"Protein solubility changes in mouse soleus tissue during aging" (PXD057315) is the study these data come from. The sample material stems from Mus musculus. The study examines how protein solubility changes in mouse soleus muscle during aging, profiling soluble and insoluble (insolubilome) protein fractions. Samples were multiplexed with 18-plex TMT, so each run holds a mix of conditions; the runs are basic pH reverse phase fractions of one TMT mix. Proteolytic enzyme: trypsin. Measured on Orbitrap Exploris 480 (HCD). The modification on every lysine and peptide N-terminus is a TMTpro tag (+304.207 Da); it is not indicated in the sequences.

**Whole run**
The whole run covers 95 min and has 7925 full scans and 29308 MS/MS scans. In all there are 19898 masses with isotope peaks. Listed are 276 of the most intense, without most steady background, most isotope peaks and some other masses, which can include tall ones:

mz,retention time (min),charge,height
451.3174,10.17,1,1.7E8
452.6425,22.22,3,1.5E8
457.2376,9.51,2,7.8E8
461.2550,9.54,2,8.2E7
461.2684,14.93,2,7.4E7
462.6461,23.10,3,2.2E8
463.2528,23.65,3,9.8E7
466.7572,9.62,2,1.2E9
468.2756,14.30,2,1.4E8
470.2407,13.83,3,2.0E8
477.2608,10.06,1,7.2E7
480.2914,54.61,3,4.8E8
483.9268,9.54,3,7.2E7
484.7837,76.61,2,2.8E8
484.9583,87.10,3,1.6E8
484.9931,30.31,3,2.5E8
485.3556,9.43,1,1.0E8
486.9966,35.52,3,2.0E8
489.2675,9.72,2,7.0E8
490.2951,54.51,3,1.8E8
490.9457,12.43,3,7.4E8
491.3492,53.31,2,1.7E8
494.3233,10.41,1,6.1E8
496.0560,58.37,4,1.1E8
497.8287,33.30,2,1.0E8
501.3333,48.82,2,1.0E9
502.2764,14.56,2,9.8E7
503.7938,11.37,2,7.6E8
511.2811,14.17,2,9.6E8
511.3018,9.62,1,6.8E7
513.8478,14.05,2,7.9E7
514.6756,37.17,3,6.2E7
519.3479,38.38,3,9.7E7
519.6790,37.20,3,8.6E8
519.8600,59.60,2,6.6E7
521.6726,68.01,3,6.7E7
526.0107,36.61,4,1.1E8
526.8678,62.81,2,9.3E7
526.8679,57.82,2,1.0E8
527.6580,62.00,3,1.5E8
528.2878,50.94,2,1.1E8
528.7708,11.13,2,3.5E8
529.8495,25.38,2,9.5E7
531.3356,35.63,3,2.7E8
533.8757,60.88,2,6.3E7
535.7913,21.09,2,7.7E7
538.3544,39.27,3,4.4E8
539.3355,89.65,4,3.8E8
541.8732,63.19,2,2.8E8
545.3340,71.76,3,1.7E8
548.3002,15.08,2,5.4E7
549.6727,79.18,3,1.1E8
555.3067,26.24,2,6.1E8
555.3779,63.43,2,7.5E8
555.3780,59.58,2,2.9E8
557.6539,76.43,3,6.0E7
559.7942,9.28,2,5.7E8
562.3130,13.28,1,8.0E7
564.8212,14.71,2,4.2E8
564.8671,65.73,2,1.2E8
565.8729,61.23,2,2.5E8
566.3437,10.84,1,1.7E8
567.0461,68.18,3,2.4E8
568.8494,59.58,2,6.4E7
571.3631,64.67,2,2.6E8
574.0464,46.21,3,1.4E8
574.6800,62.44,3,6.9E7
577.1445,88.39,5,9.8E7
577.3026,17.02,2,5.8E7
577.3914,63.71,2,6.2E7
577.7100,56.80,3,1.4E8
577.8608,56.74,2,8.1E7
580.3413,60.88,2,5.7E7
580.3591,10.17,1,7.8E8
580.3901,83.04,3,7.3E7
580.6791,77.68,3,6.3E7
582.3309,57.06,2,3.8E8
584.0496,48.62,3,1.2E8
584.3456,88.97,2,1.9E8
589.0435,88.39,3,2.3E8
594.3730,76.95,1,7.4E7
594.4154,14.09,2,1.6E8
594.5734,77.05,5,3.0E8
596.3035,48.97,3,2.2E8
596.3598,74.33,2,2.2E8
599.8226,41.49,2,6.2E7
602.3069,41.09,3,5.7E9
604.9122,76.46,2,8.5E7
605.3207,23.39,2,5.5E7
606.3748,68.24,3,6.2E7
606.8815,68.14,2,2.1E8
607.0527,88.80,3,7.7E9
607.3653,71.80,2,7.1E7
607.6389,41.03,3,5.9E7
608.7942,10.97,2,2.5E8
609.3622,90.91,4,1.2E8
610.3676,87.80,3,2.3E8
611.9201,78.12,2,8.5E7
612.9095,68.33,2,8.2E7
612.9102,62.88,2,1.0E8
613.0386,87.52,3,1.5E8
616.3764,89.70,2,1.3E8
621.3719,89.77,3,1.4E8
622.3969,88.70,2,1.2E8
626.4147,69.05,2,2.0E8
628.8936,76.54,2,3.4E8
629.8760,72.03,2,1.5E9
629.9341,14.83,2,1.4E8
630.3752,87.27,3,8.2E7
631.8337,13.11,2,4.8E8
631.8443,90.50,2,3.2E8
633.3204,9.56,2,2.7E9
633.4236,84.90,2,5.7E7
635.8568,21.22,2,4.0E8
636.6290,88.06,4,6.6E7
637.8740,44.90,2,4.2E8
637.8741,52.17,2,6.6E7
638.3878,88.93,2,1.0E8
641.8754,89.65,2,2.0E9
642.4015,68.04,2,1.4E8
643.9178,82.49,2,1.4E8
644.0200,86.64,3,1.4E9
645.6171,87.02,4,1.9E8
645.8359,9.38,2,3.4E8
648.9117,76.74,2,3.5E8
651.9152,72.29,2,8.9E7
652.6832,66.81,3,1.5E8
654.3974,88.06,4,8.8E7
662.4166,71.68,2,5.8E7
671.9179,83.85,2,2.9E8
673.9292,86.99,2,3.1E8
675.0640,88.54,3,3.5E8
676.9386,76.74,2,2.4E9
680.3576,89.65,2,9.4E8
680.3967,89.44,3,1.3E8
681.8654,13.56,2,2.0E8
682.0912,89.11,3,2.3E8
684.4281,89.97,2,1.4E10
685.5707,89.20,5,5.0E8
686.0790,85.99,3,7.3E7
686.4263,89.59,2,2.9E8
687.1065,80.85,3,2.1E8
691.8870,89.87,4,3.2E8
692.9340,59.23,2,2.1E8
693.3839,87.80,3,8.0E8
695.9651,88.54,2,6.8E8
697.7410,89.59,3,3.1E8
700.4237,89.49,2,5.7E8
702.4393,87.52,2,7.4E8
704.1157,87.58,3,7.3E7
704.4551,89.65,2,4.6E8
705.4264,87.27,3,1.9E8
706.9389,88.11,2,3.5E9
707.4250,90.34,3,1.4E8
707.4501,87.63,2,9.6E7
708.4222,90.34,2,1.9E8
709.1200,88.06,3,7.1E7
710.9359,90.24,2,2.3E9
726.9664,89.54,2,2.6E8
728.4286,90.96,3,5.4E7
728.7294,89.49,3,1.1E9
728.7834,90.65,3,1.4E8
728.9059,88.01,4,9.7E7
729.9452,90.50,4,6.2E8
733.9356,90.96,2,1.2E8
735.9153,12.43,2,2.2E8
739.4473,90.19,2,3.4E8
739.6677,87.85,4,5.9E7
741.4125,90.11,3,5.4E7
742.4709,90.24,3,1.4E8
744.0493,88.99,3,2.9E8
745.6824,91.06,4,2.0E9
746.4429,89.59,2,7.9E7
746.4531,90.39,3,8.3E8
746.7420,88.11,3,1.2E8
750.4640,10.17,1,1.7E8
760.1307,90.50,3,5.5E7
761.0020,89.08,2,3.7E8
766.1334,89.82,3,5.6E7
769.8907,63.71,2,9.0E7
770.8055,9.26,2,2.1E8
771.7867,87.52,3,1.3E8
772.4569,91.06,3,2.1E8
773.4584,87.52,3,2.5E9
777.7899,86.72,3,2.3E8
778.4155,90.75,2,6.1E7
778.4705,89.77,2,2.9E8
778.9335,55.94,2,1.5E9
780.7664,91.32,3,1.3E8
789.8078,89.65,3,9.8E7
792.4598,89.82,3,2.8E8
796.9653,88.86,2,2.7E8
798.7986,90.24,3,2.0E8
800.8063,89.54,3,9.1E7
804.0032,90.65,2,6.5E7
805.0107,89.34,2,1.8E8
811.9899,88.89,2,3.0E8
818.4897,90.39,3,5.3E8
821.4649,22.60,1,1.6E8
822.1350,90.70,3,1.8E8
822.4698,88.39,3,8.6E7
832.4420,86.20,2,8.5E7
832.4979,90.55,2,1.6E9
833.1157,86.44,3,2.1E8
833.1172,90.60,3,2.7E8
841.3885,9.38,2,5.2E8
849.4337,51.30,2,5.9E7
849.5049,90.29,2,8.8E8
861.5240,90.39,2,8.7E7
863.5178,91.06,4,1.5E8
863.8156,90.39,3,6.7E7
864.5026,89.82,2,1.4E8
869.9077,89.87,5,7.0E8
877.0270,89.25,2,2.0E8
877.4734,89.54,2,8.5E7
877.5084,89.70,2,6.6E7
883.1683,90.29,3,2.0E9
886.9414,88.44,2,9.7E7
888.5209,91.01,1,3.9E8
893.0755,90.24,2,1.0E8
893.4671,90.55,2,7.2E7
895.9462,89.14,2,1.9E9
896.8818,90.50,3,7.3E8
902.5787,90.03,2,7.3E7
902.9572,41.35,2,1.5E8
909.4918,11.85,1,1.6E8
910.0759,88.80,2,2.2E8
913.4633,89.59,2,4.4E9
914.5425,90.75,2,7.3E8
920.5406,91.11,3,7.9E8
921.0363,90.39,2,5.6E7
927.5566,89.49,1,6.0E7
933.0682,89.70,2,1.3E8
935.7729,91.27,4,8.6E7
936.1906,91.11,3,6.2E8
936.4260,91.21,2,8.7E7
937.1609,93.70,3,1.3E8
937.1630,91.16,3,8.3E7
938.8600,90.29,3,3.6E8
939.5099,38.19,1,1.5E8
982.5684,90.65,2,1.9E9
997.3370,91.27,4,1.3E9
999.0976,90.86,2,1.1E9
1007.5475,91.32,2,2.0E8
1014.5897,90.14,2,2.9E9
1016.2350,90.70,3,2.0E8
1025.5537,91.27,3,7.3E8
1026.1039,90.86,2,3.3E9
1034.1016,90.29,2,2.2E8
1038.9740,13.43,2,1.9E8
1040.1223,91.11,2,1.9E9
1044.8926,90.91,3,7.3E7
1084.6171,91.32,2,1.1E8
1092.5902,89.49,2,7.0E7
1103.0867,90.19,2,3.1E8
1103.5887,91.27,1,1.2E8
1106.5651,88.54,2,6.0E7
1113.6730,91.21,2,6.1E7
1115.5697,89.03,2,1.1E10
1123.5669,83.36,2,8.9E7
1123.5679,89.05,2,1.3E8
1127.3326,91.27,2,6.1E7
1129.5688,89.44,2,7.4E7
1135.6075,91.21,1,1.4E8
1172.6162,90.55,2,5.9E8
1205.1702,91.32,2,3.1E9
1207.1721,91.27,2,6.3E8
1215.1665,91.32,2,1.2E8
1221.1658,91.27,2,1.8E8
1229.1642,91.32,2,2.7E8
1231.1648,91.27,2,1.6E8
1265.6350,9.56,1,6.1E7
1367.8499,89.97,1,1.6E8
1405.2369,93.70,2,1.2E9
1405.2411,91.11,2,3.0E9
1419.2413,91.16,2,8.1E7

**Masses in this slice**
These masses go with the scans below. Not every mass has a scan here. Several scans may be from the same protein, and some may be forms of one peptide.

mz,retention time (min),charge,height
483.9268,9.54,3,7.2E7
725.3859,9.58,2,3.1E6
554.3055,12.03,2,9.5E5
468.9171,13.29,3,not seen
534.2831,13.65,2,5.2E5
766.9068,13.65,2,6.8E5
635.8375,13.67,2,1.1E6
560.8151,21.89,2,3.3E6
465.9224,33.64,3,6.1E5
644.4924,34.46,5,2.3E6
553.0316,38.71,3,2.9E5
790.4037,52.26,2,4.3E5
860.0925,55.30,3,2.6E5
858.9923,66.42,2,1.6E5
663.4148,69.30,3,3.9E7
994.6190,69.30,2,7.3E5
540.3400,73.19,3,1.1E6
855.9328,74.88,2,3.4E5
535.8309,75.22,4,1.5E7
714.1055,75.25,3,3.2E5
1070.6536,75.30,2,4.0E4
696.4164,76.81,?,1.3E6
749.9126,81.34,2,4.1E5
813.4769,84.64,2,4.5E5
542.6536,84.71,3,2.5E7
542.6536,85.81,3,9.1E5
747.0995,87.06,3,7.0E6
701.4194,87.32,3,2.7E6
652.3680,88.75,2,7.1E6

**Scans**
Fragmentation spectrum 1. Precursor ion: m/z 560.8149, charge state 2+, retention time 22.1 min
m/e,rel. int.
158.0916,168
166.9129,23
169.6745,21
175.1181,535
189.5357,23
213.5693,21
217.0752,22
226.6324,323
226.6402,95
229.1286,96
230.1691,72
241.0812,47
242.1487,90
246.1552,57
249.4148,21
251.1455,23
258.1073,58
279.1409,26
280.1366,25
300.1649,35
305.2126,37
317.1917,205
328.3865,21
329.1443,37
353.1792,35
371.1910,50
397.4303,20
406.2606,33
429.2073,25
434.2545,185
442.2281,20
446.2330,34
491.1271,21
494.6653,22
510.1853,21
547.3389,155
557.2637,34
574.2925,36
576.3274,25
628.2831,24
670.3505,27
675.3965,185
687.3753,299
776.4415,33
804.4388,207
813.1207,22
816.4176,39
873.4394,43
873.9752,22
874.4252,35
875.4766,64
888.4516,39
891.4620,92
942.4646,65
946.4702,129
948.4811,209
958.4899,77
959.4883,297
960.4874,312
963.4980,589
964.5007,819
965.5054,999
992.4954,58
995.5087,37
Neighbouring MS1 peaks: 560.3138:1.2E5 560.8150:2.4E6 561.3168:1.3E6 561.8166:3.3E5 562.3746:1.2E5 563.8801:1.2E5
Assigned peaks: y1 +R 175.1181 | y2 +A 246.1552 | y3 +A 317.1917 | y4 +E 446.2330 | y5 +Q 574.2925 | y6 +L 687.3753 | b1 +E 434.2545 | b2 +L 547.3389 | b3 +Q 675.3965 | b4 +E 804.4388 | b5 +A 875.4766 | y1-NH3 158.0916 | y2-NH3 229.1286 | y3-NH3 300.1649 | y4-NH3 429.2073 | y5-NH3 557.2637 | y6-NH3 670.3505 | a1 406.2606 | a4 776.4415 | int QEA 329.1443 | int LQE-H2O 353.1792 | int LQE 371.1910 | int LQEA 442.2281 | whole tag 305.2126
Sequences that fit:
- ELQEAAR - 99%
Protein: Drebrin-like protein (Dbnl, Q62418)

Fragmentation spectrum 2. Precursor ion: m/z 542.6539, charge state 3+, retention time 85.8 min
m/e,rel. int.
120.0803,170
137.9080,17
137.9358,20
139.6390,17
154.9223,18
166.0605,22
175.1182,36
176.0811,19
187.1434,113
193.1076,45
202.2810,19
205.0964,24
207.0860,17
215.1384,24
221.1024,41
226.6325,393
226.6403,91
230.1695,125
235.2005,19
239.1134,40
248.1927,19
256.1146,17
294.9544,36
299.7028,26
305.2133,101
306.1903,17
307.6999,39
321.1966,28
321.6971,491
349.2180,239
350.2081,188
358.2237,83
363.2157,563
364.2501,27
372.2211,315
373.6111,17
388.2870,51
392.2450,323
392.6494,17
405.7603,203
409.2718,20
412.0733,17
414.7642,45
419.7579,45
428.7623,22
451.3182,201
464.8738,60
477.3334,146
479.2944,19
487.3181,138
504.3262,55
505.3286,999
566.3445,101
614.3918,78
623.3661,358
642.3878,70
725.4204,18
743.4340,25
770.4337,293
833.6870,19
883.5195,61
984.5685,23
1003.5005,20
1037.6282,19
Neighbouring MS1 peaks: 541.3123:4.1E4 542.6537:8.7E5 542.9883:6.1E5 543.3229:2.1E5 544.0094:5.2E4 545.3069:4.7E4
Assigned peaks: y1 +K 451.3182 | y2 +D 566.3445 | y3 +G 623.3661 | y4 +F 770.4337 | y5 +L 883.5195 | y6 +T 984.5685 | b1 +S 392.2450 | b2 +L 505.3286 | b3 +H 642.3878 | b3^2 321.6971 | b4 +T 743.4340 | b4^2 372.2211 | b5^2 +L 428.7623 | b2-H2O 487.3181 | b4-H2O 725.4204 | b4-H2O^2 363.2157 | b5-H2O^2 419.7579 | a1 364.2501 | a2 477.3334 | a3 614.3918 | int TL-CO 187.1434 | int FG 205.0964 | int TL 215.1384 | int HT-H2O 221.1024 | int HT 239.1134 | imm F 120.0803 | whole tag 305.2133
Sequences that fit:
- SLHTLFGDK - 99%
Protein: Albumin (Alb, P07724)

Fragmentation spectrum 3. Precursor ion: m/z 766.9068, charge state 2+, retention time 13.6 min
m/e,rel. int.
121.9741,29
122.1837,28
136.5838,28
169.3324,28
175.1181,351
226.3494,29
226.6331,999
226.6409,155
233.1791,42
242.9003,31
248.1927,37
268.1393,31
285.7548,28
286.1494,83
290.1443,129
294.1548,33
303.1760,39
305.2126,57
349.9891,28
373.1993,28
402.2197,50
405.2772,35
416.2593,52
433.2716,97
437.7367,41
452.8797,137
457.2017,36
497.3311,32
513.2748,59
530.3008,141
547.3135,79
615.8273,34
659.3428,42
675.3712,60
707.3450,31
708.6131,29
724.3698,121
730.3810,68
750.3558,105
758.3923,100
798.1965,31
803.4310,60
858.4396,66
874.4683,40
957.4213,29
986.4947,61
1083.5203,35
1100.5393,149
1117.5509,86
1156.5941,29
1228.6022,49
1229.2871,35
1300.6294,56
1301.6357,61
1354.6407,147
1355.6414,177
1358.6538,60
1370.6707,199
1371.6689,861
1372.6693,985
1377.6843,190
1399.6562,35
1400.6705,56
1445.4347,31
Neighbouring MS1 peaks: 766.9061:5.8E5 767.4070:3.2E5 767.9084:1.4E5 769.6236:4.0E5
Assigned peaks: y1 +R 175.1181 | y2 +Q 303.1760 | y3 +L 416.2593 | y4 +N 530.3008 | y5 +E 659.3428 | y6 +A 730.3810 | y7 +Q 858.4396 | y8 +Q 986.4947 | y9 +N 1100.5393 | b1 +Q 433.2716 | b2 +N 547.3135 | b3 +Q 675.3712 | b4 +Q 803.4310 | b5 +A 874.4683 | b7 +EN 1117.5509 | y2-NH3 286.1494 | y4-NH3 513.2748 | y9-NH3 1083.5203 | a1 405.2772 | prec-NH3^2 758.3923 | int QQAE 457.2017 | whole tag 305.2126
Sequences that fit:
- QNQQAENLQR - 99%
Protein: Suppressor of SWI4 1 homolog (Ppan, Q91YU8)

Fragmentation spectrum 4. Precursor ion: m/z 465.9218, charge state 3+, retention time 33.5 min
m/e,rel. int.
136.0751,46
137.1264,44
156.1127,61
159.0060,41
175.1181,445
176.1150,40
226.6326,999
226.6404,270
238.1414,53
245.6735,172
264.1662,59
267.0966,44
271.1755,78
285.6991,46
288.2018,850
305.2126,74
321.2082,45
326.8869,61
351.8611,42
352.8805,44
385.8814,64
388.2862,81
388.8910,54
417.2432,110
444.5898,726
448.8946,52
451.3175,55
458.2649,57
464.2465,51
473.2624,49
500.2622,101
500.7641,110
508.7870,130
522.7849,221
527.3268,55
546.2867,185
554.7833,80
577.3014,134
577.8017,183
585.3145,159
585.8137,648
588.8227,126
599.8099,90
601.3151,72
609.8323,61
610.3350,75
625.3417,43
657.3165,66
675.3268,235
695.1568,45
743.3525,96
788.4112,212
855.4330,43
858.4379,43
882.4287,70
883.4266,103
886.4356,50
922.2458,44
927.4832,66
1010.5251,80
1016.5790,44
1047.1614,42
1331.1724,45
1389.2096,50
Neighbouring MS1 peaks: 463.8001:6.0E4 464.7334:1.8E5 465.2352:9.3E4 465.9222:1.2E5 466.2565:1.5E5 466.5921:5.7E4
Assigned peaks: y1 +R 175.1181 | y2 +I 288.2018 | y3 +E 417.2432 | y4 +E 546.2867 | y5 +E 675.3268 | y6 +I 788.4112 | b6^2 554.7833 | y2-NH3 271.1755 | y5-H2O 657.3165 | y7-NH3 927.4832 | y7-NH3^2 464.2465 | prec-CH4SO^3 444.5898 | whole tag 305.2126
Sequences that fit:
- M[+15.9949]RIEEEIR - 95%
Protein: Plectin (Plec, Q9QXS1)

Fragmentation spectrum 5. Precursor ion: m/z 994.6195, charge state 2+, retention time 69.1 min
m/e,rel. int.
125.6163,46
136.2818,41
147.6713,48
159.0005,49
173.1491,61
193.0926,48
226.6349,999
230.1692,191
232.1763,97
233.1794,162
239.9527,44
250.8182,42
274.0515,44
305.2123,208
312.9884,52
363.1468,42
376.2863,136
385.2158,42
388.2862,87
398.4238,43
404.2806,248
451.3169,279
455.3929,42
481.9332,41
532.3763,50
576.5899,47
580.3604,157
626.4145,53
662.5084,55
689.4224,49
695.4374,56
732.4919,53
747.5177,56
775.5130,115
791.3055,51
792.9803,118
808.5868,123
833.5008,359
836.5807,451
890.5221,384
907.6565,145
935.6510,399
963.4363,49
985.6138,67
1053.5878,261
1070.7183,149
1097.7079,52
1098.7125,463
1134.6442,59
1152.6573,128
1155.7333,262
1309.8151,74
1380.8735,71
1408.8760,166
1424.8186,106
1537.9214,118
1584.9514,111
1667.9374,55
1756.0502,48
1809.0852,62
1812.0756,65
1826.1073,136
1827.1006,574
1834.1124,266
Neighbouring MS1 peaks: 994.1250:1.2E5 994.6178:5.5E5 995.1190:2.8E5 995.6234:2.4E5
Assigned peaks: y1 +K 451.3169 | y2 +E 580.3604 | y5 +PGV 833.5008 | y6 +G 890.5221 | y7 +Y 1053.5878 | y8 +V 1152.6573 | y9 +K 1584.9514 | y9^2 792.9803 | b1 +V 404.2806 | b2 +K 836.5807 | b3 +V 935.6510 | b4 +Y 1098.7125 | b5 +G 1155.7333 | b7 +PG 1309.8151 | b8 +V 1408.8760 | b9 +E 1537.9214 | y8-H2O 1134.6442 | a1 376.2863 | a2 808.5868 | a3 907.6565 | a4 1070.7183 | a8 1380.8735 | prec-H2O^2 985.6138 | int KV 532.3763 | int KVY 695.4374 | whole tag 305.2123
Sequences that fit:
- VKVYGPGVEK - 99%
Protein: Filamin-C (Flnc, Q8VHX6)

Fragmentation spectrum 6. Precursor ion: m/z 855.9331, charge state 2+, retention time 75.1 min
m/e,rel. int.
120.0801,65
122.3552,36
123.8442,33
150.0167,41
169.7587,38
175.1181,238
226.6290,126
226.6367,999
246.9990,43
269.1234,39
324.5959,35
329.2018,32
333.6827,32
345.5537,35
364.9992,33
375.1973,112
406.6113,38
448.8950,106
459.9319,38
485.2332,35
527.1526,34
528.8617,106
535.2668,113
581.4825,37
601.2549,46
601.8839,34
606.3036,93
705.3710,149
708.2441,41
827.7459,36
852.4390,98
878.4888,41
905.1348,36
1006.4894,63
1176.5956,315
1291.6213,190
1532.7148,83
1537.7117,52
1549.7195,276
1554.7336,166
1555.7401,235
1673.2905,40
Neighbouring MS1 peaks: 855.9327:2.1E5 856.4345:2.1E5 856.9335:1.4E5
Assigned peaks: y1 +R 175.1181 | y3 +AE 375.1973 | y8 1006.4894 | y10 +AV 1176.5956 | y11 +D 1291.6213 | b2 +DD 535.2668 | b3 +A 606.3036 | b4 +V 705.3710 | b5 +F 852.4390 | y5-NH3 601.2549 | int LQNE 485.2332 | imm F 120.0801
Sequences that fit:
- DDAVFLQNEAER - 95%
Protein: Protein 4.2 (Epb42, P49222)

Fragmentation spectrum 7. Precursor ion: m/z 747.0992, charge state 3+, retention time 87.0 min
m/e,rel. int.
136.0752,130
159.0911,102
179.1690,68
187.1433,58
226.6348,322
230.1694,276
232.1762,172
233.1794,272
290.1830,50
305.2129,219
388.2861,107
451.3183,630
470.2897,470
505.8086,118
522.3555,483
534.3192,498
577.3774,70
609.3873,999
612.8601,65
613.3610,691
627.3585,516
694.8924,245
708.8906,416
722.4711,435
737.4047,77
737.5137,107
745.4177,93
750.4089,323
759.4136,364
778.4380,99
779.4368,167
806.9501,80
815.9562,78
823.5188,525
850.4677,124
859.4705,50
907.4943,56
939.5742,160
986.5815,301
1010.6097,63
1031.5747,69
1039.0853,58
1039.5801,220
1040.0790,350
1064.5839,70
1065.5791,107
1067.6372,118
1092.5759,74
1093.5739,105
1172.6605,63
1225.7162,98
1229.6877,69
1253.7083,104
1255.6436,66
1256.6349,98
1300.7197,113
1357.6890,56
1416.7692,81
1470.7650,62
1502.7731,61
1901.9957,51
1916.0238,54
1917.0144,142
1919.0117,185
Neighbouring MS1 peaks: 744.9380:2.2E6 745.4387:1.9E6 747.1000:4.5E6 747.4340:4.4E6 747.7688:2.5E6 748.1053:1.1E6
Assigned peaks: y1 +K 451.3183 | y2 +A 522.3555 | y3 +S 609.3873 | y4 +L 722.4711 | y5 +T 823.5188 | y6 +Y 986.5815 | y7 +W 1172.6605 | y8 +G 1229.6877 | y9 +A 1300.7197 | y11 +SD 1502.7731 | b1 +K 737.5137 | b3 +SD 939.5742 | b3^2 470.2897 | b4 +A 1010.6097 | b4^2 505.8086 | b5 +G 1067.6372 | b5^2 534.3192 | b6 +W 1253.7083 | b6^2 627.3585 | b7 +Y 1416.7692 | b7^2 708.8906 | b8^2 +T 759.4136 | b9^2 +L 815.9562 | b10^2 +S 859.4705 | b8-H2O^2 750.4089 | b9-H2O^2 806.9501 | b10-H2O^2 850.4677 | a6 1225.7162 | imm Y 136.0752 | imm W 159.0911 | whole tag 305.2129
Sequences that fit:
- KSDAGWYTLSAK - 99%
Protein: Myopalladin (Mypn, Q5DTJ9)

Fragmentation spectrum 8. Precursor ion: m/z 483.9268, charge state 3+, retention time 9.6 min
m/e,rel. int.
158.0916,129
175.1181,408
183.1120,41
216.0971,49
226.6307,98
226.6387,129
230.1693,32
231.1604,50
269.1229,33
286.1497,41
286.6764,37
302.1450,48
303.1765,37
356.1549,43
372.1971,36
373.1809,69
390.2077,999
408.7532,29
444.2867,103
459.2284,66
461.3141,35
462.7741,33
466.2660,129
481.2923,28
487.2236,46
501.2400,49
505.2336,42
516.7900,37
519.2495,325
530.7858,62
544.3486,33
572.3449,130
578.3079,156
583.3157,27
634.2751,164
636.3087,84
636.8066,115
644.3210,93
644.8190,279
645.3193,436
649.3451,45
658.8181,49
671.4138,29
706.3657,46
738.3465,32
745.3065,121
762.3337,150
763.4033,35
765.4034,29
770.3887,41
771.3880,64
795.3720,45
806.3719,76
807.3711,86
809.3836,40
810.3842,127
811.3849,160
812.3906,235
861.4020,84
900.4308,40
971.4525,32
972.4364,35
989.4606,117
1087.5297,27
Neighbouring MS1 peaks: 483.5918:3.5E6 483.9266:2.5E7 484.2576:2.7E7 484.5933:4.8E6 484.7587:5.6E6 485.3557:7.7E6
Assigned peaks: y1 +R 175.1181 | y2 +Q 303.1765 | y3 +S 390.2077 | y4 +E 519.2495 | y5 +D 634.2751 | y6 +Q 762.3337 | y7 +V 861.4020 | y8 +Q 989.4606 | b1 +R 461.3141 | b1^2 231.1604 | b4^2 +QVQ 408.7532 | b5^2 +D 466.2660 | b6^2 +E 530.7858 | y1-NH3 158.0916 | y2-NH3 286.1497 | y3-H2O 372.1971 | y3-NH3 373.1809 | y4-H2O 501.2400 | y6-NH3 745.3065 | y8-H2O 971.4525 | y8-NH3 972.4364 | b2-NH3 572.3449 | b2-NH3^2 286.6764 | b3-NH3 671.4138 | int SQ 216.0971
Sequences that fit:
- RQVQDESQR - 99%
Protein: Plectin (Plec, Q9QXS1)

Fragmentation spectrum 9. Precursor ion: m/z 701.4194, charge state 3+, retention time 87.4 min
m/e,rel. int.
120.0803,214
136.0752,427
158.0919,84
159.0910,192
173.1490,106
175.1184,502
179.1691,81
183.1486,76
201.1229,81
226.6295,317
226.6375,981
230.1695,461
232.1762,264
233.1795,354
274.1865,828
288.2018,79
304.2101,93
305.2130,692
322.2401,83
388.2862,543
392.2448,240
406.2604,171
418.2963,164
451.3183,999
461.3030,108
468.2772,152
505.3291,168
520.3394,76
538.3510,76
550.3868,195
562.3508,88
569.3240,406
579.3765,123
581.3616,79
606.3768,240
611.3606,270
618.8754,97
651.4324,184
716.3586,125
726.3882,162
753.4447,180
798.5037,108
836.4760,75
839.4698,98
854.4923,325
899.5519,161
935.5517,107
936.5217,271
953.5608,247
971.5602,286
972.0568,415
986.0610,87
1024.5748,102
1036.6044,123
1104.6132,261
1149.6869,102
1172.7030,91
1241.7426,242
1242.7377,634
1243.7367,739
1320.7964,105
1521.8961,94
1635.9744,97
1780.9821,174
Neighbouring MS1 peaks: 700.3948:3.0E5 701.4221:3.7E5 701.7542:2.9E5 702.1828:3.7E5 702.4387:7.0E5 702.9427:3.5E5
Assigned peaks: y1 +R 175.1184 | y2 +V 274.1865 | y5 +NKD 935.5517 | y6 +T 1036.6044 | y7 +I 1149.6869 | y11 1521.8961 | b1 +Y 468.2772 | b2 +L 581.3616 | b5 +TTA 854.4923 | b6 +V 953.5608 | y1-NH3 158.0919 | b5-H2O 836.4760 | imm Y 136.0752 | whole tag 305.2130
Sequences that fit:
- YLTTAVITNKDVR - 98%
Protein: Eukaryotic translation initiation factor 3 subunit E (Eif3e, P60229)

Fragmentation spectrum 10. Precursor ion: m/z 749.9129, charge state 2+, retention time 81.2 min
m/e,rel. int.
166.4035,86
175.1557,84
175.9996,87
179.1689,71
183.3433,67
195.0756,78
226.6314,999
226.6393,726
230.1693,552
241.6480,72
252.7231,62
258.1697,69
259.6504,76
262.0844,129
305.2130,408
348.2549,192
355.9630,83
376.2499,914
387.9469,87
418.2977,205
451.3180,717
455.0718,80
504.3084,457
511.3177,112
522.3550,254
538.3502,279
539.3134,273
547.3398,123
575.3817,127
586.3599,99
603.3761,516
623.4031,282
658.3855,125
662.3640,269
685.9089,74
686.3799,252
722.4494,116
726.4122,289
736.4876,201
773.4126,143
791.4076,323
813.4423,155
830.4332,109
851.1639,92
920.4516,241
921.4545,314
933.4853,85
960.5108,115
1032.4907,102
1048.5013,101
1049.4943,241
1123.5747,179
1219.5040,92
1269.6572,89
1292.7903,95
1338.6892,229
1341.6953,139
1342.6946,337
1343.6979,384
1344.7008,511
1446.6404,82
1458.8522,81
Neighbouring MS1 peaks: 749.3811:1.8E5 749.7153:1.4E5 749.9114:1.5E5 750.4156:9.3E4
Assigned peaks: y1 +K 451.3180 | y2 +S 538.3502 | y4 +GM 726.4122 | y5 +S 813.4423 | y6 +F 960.5108 | y7 +Y 1123.5747 | b1 +A 376.2499 | b2 +Y 539.3134 | b3 +F 686.3799 | b4 +S 773.4126 | b5 +G 830.4332 | b7 +MS 1048.5013 | a1 348.2549 | a2 511.3177 | a3 658.3855 | whole tag 305.2130
Sequences that fit:
- AYFSGMSK - 99%
Protein: 5-aminolevulinate synthase, non-specific, mitochondrial (Alas1, Q8VC19)

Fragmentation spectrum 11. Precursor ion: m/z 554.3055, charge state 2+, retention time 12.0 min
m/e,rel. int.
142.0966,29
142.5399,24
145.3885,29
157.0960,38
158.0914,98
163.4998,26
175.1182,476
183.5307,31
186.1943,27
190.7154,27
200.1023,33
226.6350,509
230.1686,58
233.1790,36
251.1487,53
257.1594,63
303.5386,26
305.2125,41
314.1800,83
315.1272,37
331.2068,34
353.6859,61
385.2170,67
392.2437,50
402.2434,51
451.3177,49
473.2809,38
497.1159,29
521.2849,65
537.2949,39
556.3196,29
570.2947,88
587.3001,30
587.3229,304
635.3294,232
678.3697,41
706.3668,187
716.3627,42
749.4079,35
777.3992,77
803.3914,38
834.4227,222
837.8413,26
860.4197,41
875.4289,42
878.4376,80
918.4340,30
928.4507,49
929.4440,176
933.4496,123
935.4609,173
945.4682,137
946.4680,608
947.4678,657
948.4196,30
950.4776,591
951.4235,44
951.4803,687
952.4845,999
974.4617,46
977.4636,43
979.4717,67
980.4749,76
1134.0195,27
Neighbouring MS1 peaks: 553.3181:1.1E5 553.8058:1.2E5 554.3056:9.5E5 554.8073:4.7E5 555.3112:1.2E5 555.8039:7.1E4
Assigned peaks: y1 +R 175.1182 | y3 +GV 331.2068 | y4 +A 402.2434 | y5 +A 473.2809 | y6 +N 587.3229 | y7 +E 716.3627 | b1 +S 392.2437 | b2 +E 521.2849 | b3 +N 635.3294 | b4 +A 706.3668 | b5 +A 777.3992 | b6 +G 834.4227 | y1-NH3 158.0914 | y2-NH3 257.1594 | y3-NH3 314.1800 | y4-NH3 385.2170 | y6-NH3 570.2947 | a4 678.3697 | a5 749.4079 | int AAG 200.1023 | int ENA 315.1272 | whole tag 305.2125
Sequences that fit:
- SENAAGVR - 99%
Protein: Exosome complex component 10 (Exosc10, P56960)

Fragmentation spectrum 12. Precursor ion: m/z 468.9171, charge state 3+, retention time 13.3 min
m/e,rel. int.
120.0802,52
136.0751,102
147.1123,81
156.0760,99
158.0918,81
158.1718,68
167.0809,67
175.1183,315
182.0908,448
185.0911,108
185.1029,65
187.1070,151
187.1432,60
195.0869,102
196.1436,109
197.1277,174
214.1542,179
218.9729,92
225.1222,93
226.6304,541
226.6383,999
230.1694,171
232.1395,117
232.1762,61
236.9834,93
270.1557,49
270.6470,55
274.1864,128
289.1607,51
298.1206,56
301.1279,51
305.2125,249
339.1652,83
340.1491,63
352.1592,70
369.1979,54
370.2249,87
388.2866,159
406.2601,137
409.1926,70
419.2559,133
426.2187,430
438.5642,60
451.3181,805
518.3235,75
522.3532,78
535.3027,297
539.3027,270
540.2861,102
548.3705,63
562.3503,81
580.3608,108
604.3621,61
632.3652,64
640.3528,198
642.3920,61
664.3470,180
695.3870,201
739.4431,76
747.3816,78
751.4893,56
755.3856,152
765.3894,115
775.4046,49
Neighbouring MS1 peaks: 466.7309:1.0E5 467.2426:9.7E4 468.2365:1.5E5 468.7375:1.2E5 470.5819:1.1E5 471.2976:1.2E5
Assigned peaks: y1 +R 175.1183 | y2 +G 232.1395 | y3 +H 369.1979 | y3^2 185.1029 | y4 +G 426.2187 | y5 +L 539.3027 | y5^2 270.1557 | y6 +T 640.3528 | b1 +T 406.2601 | b2 +E 535.3027 | b3 +E 664.3470 | b4 +T 765.3894 | y1-NH3 158.0918 | y4-NH3 409.1926 | b4-H2O 747.3816 | whole tag 305.2125
Sequences that fit:
- TEETTLGHGR - 99%
Protein: Uncharacterized protein KIAA1755 homolog (Q8BWG4)

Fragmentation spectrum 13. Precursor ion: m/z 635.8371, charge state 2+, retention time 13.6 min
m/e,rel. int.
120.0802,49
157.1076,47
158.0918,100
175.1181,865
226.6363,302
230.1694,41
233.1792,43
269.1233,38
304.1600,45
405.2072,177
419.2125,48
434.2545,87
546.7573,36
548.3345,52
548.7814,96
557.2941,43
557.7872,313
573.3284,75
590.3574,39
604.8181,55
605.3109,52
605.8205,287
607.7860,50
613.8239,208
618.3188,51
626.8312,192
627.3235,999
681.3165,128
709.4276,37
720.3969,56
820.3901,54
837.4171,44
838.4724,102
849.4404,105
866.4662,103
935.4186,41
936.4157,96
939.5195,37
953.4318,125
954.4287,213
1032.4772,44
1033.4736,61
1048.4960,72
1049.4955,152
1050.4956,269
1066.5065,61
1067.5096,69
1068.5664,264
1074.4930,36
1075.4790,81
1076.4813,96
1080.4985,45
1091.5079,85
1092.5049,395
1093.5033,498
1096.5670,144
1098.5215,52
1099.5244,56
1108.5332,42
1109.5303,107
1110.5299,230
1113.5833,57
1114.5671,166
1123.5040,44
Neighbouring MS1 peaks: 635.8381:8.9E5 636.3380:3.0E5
Assigned peaks: y1 +R 175.1181 | y2 +E 304.1600 | y3 +T 405.2072 | y5 +FE 681.3165 | y6 +R 837.4171 | y6^2 419.2125 | b1 +E 434.2545 | b2 +R 590.3574 | b4 +FE 866.4662 | b6^2 +TE 548.7814 | y1-H2O 157.1076 | y1-NH3 158.0918 | y6-NH3 820.3901 | b2-NH3 573.3284 | b3-NH3 720.3969 | b4-NH3 849.4404 | a3 709.4276 | a4 838.4724 | prec-H2O^2 626.8312 | prec-NH3^2 627.3235 | imm F 120.0802
Sequences that fit:
- ERFETER - 98%
Protein: Isoform 5 of LIM domain-binding protein 3 (Ldb3, Q9JKS4-5)

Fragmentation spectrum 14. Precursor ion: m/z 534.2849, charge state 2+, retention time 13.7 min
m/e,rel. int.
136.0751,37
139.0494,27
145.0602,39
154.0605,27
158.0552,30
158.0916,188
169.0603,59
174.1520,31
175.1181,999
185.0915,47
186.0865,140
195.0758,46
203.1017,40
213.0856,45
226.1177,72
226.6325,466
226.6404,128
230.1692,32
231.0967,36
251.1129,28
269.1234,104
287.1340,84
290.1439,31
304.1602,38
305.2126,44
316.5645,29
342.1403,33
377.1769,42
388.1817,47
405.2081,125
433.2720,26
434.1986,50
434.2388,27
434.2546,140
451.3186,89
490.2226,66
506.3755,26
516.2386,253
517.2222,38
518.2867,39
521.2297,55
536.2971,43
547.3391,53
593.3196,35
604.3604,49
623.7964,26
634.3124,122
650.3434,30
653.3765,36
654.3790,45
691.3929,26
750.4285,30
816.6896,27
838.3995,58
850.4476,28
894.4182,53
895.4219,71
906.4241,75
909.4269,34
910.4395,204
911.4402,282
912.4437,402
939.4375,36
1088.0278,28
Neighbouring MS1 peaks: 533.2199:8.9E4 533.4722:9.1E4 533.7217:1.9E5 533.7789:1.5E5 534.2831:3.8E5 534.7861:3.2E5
Assigned peaks: y1 +R 175.1181 | y2 +D 290.1439 | y3 +S 377.1769 | y5 +GS 521.2297 | y6 +I 634.3124 | b1 +E 434.2546 | b2 +I 547.3391 | b3 +G 604.3604 | b4 +S 691.3929 | y1-NH3 158.0916 | whole tag 305.2126
Sequences that fit:
- EIGSSDR - 98%
Protein: Polyribonucleotide nucleotidyltransferase 1, mitochondrial (Pnpt1, Q8K1R3)

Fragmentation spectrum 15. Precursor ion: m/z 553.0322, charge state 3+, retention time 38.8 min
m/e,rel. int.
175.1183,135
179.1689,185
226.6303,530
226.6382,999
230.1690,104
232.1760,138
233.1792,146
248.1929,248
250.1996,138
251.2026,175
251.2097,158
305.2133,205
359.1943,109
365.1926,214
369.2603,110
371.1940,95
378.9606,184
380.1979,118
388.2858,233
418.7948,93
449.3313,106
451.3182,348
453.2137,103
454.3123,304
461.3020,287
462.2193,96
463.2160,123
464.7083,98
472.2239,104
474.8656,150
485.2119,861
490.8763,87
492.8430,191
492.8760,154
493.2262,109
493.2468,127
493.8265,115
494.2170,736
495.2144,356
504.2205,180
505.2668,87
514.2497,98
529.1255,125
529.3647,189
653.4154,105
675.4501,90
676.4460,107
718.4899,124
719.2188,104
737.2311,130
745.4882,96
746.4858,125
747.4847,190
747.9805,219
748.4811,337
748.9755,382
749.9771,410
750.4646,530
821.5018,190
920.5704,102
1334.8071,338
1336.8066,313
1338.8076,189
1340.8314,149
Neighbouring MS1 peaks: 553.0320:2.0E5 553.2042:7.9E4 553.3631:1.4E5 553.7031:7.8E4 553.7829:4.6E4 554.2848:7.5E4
Assigned peaks: y1 +K 451.3182 | y4 +LEG 750.4646 | y5 +A 821.5018 | y6 +V 920.5704 | b1^2 +K 369.2603 | b2^2 +V 418.7948 | b3^2 +A 454.3123 | whole tag 305.2133
Sequences that fit:
- KVALEGK - 45%
Protein: Vomeronasal 2, receptor 103 (Vmn2r103, E9PWW0), if the peptide is right

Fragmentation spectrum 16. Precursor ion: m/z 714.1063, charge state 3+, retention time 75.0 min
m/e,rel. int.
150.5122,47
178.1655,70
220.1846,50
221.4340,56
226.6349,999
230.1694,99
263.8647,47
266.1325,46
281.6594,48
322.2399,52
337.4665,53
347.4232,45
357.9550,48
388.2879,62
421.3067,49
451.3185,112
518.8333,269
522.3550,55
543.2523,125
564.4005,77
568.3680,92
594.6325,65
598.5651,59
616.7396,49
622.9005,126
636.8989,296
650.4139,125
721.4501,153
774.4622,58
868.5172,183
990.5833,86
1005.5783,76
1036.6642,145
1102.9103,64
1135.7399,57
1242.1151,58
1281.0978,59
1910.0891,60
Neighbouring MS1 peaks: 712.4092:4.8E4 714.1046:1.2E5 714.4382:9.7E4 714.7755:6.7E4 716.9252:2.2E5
Assigned peaks: y1 +K 451.3185 | y2 +A 522.3550 | y4 +GA 650.4139 | y5 +A 721.4501 | y6 +F 868.5172 | y7 +H 1005.5783 | b4 1036.6642 | b4^2 518.8333 | b5 +V 1135.7399 | b5^2 568.3680 | b6^2 +H 636.8989 | b9^2 +FAG 774.4622
Sequences that fit:
- AKLDVHFAGAAK - 99%
Protein: Filamin-C (Flnc, Q8VHX6)

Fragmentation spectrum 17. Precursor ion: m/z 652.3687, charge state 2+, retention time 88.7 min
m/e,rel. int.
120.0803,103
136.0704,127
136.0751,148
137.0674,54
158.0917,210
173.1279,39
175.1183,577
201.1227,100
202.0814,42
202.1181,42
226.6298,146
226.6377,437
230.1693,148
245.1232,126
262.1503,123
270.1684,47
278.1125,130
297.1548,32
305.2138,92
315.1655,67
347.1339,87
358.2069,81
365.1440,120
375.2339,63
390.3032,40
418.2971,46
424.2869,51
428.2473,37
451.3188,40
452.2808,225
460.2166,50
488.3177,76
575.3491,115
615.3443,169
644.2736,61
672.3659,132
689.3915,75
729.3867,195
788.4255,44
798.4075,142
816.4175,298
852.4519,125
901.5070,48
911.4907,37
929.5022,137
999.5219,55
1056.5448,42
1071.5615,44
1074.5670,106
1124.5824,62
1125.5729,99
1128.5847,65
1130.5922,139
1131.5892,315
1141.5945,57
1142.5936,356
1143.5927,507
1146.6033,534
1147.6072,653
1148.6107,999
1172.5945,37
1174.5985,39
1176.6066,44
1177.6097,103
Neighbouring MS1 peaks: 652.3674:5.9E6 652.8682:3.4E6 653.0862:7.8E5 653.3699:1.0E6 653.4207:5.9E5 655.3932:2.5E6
Assigned peaks: y1 +R 175.1183 | y2 +S 262.1503 | y3 +L 375.2339 | y4 +L 488.3177 | y5 +S 575.3491 | y6 +N 689.3915 | y7 +Y 852.4519 | b1 +F 452.2808 | b2 +Y 615.3443 | b3 +N 729.3867 | b4 +S 816.4175 | b5 +L 929.5022 | y1-NH3 158.0917 | y2-NH3 245.1232 | y3-NH3 358.2069 | y6-NH3 672.3659 | b4-H2O 798.4075 | b5-H2O 911.4907 | a1 424.2869 | a4 788.4255 | a5 901.5070 | int NSL-H2O 297.1548 | int NSL 315.1655 | int YNS-H2O 347.1339 | int YNS 365.1440 | int NSLL 428.2473 | imm F 120.0803 | imm Y 136.0751 | whole tag 305.2138
Sequences that fit:
- FYNSLLSR - 99%
Protein: Cerebral dopamine neurotrophic factor (Cdnf, Q8CC36)

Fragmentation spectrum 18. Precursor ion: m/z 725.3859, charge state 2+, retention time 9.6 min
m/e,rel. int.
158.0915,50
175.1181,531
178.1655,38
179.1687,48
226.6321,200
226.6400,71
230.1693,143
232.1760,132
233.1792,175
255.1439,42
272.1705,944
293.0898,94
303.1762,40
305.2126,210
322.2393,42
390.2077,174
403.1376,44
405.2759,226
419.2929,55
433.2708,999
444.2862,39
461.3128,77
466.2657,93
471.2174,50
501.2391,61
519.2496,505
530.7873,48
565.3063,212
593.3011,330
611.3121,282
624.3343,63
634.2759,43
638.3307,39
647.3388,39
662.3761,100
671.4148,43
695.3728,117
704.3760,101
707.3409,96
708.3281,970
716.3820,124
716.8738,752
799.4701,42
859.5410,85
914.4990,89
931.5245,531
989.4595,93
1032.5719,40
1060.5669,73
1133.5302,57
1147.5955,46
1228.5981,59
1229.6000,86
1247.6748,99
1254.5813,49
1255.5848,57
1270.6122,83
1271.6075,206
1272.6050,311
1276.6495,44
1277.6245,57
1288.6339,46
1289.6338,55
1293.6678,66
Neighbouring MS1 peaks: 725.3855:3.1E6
The same neutral mass as scan 8, in a different charge state and at about the same time. Recurring here: scan 8's b5^2, b6^2, y1, y2, y3, y4, y5 and y8.
Assigned peaks: y1 +R 175.1181 | y2 +Q 303.1762 | y3 +S 390.2077 | y4 +E 519.2496 | y5 +D 634.2759 | y8 +QVQ 989.4595 | b1 +R 461.3128 | b5 931.5245 | b5^2 466.2657 | b6 +E 1060.5669 | b6^2 530.7873 | b7 +S 1147.5955 | b8^2 +Q 638.3307 | y1-NH3 158.0915 | y4-H2O 501.2391 | b3-NH3 671.4148 | b4-NH3 799.4701 | b5-NH3 914.4990 | a6 1032.5719 | prec-H2O^2 716.3820 | prec-NH3^2 716.8738 | int QVQD 471.2174 | whole tag 305.2126
Sequences that fit:
- RQVQDESQR - 99%
Protein: Plectin (Plec, Q9QXS1)

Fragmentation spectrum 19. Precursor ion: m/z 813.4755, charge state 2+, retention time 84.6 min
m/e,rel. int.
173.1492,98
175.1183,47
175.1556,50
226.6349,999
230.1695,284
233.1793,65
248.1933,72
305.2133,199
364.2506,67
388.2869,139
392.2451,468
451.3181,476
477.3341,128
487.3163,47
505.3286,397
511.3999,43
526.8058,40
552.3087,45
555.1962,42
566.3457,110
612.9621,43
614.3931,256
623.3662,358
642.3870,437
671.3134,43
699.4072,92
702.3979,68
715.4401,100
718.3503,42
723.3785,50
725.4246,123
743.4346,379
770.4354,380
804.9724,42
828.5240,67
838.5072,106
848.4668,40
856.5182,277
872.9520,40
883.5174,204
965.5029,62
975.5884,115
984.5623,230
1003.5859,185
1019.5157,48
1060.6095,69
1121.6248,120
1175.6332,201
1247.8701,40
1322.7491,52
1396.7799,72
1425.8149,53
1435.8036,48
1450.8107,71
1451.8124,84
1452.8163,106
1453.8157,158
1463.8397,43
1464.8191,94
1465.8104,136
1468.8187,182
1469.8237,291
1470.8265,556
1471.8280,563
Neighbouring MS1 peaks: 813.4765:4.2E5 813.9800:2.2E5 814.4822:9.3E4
The same neutral mass as scan 2, at another charge. The peaks in common include that scan's b3, b4, y1, y2, y3, y4, y5 and y6.
Assigned peaks: y1 +K 451.3181 | y2 +D 566.3457 | y3 +G 623.3662 | y4 +F 770.4354 | y5 +L 883.5174 | y6 +T 984.5623 | y7 +H 1121.6248 | b1 +S 392.2451 | b2 +L 505.3286 | b3 +H 642.3870 | b4 +T 743.4346 | b5 +L 856.5182 | b6 +F 1003.5859 | b7 +G 1060.6095 | b8 +D 1175.6332 | y7-H2O^2 552.3087 | b2-H2O 487.3163 | b4-H2O 725.4246 | b5-H2O 838.5072 | a1 364.2506 | a2 477.3341 | a3 614.3931 | a4 715.4401 | a5 828.5240 | a6 975.5884 | whole tag 305.2133
Sequences that fit:
- SLHTLFGDK - 99%
Protein: Albumin (Alb, P07724)

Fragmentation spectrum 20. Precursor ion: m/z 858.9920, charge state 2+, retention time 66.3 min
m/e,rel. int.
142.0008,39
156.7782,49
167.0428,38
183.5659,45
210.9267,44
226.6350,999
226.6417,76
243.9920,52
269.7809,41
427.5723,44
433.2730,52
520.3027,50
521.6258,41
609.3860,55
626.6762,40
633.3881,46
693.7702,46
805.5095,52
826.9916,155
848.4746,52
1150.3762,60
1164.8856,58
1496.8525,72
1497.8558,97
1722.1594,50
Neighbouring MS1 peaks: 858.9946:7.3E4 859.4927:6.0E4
Assigned peaks: y3 +SAK 609.3860 | b1 +Q 433.2730 | b2 +S 520.3027 | b3 +L 633.3881 | b5 +SQ 848.4746 | y5-CH4SO 805.5095 | prec-CH4SO^2 826.9916
Sequences that fit:
- QSLSQM[+15.9949]LSAK - 90%
Protein: Coatomer subunit beta (Copb1, Q9JIF7)

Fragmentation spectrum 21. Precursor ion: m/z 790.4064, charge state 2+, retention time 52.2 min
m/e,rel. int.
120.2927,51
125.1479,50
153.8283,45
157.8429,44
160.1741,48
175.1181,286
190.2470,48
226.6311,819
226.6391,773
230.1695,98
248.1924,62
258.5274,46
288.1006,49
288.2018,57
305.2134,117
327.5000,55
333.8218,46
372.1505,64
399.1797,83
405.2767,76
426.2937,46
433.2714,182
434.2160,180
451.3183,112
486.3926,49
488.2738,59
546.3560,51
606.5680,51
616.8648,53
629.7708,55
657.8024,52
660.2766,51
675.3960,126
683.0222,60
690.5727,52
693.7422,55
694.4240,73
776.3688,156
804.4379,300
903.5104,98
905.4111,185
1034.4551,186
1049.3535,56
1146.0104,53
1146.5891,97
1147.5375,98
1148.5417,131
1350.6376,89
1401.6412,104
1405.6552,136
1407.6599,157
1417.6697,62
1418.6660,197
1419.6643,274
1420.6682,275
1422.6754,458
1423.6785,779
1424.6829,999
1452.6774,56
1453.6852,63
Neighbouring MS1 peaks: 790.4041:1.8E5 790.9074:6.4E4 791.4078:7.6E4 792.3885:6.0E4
Assigned peaks: y1 +R 175.1181 | y3 +QM 434.2160 | y6 +VNE 776.3688 | y7 +E 905.4111 | y8 +E 1034.4551 | y9 +I 1147.5375 | b1 +Q 433.2714 | b2 +I 546.3560 | b3 +E 675.3960 | b4 +E 804.4379 | b5 +V 903.5104 | b7 +NE 1146.5891 | y5-NH3 660.2766 | a1 405.2767 | int NEQ 372.1505 | whole tag 305.2134 | y9 13C 1148.5417
Sequences that fit:
- QIEEVNEQMR - 99%
Protein: DnaJ homolog subfamily C member 2 (Dnajc2, P54103)

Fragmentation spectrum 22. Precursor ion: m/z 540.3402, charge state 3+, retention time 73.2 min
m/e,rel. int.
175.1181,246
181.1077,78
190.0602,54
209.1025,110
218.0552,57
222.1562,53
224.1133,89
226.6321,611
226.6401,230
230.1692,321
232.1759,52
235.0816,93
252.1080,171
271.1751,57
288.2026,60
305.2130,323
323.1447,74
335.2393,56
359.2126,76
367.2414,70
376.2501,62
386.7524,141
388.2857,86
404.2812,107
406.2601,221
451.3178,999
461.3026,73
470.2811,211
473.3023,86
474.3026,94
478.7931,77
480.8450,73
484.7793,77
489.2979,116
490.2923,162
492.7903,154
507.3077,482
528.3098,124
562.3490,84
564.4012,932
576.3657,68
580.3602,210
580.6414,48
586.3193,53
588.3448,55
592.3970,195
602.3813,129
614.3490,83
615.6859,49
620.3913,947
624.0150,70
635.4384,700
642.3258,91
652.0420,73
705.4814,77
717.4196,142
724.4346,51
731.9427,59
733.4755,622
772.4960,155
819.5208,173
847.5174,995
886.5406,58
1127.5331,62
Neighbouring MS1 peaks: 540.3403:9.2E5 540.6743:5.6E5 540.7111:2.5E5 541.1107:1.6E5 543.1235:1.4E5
Assigned peaks: y1 +K 451.3178 | y2 +L 564.4012 | y3 +A 635.4384 | y4 +H 772.4960 | y4^2 386.7524 | y5 +N 886.5406 | b1 +T 406.2601 | b2 +T 507.3077 | b3 +L 620.3913 | b4 +L 733.4755 | b5 +N 847.5174 | b6^2 +H 492.7903 | b7^2 +A 528.3098 | b2-H2O 489.2979 | b3-H2O 602.3813 | a3 592.3970 | a4 705.4814 | a5 819.5208 | int HA-CO 181.1077 | int HA 209.1025 | int NH-CO 224.1133 | int NH 252.1080 | int NHA 323.1447 | whole tag 305.2130
Sequences that fit:
- TTLLNHALK - 99%
Protein: Origin recognition complex subunit 4 (Orc4, O88708)

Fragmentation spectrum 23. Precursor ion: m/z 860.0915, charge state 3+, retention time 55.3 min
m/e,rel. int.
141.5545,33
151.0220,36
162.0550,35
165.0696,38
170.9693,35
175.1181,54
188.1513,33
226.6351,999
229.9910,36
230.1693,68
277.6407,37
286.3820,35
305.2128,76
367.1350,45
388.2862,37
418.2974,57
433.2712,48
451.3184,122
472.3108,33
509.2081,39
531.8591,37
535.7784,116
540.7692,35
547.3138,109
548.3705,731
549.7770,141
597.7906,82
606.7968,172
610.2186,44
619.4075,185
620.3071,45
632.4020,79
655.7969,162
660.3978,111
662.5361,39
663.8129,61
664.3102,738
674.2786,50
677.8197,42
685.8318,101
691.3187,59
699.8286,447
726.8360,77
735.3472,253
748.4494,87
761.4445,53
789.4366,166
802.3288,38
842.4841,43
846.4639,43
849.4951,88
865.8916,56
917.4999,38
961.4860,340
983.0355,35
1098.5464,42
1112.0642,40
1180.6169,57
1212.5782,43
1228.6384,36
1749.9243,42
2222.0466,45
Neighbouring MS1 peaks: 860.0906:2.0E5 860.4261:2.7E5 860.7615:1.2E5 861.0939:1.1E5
Assigned peaks: y1 +K 451.3184 | y2 +P 548.3705 | y3 +A 619.4075 | y4 +E 748.4494 | y5 +T 849.4951 | y8 +AME 1180.6169 | b1 +Q 433.2712 | b2 +N 547.3138 | b3 +L 660.3978 | b4 +E 789.4366 | b5 +G 846.4639 | b6 +D 961.4860 | b7 +H 1098.5464 | b7^2 549.7770 | b8 +N 1212.5782 | b8^2 606.7968 | b9^2 +D 664.3102 | b10^2 +A 699.8286 | b11^2 +A 735.3472 | b7-H2O^2 540.7692 | b8-H2O^2 597.7906 | b9-NH3^2 655.7969 | b10-NH3^2 691.3187 | b11-NH3^2 726.8360 | a3 632.4020 | a4 761.4445 | int DHN 367.1350 | whole tag 305.2128
Sequences that fit:
- QNLEGDHNDAAMETEAPK - 99%
Protein: Heat shock 70 kDa protein 4L (Hspa4l, P48722)

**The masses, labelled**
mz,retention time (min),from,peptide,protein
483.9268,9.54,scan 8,RQVQDESQR,Plec
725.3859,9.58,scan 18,RQVQDESQR,Plec
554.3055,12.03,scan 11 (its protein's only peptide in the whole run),SENAAGVR,Exosc10 (rests on one peptide)
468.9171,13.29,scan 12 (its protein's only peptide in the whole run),TEETTLGHGR,Uncharacterized protein KIAA1755 homolog (Q8BWG4) (rests on one peptide)
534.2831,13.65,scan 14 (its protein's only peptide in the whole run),EIGSSDR,Pnpt1 (rests on one peptide)
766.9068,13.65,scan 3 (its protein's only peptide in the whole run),QNQQAENLQR,Ppan (rests on one peptide)
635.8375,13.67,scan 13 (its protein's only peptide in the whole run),ERFETER,Ldb3 (rests on one peptide)
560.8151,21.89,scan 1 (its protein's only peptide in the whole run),ELQEAAR,Dbnl (rests on one peptide)
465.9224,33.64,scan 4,M[+15.9949]RIEEEIR,Plec
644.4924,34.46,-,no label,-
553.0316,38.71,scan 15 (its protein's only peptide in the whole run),KVALEGK (only a guess),"Vmn2r103, if the peptide is right (rests on one peptide)"
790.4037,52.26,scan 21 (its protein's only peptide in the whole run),QIEEVNEQMR,Dnajc2 (rests on one peptide)
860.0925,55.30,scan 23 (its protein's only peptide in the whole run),QNLEGDHNDAAMETEAPK,Hspa4l (rests on one peptide)
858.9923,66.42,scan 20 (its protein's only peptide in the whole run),QSLSQM[+15.9949]LSAK,Copb1 (rests on one peptide)
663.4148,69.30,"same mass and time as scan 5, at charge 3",VKVYGPGVEK,Flnc
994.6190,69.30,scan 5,VKVYGPGVEK,Flnc
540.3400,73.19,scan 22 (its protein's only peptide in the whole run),TTLLNHALK,Orc4 (rests on one peptide)
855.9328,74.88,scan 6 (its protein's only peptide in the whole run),DDAVFLQNEAER,Epb42 (rests on one peptide)
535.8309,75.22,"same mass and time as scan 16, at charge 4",AKLDVHFAGAAK,Flnc
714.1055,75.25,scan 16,AKLDVHFAGAAK,Flnc
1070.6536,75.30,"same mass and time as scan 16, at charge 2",AKLDVHFAGAAK,Flnc
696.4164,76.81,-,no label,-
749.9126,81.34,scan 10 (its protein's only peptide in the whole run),AYFSGMSK,Alas1 (rests on one peptide)
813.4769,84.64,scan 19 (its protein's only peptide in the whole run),SLHTLFGDK,Alb (rests on one peptide)
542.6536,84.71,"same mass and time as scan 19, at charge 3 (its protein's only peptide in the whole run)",SLHTLFGDK,Alb (rests on one peptide)
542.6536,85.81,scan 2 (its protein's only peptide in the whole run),SLHTLFGDK,Alb (rests on one peptide)
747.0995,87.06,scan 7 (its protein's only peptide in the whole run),KSDAGWYTLSAK,Mypn (rests on one peptide)
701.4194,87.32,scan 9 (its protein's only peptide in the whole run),YLTTAVITNKDVR,Eif3e (rests on one peptide)
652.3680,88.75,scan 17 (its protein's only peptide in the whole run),FYNSLLSR,Cdnf (rests on one peptide)

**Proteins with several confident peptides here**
- Scans 4, 8 and 18: 2 peptides of Plectin (Plec, Q9QXS1). These scans cover residues 1593-1600 and 1646-1654 of its 4691 residues.
- Scans 5 and 16: 2 peptides of Filamin-C (Flnc, Q8VHX6). These scans cover residues 768-777 and 901-912 of its 2726 residues.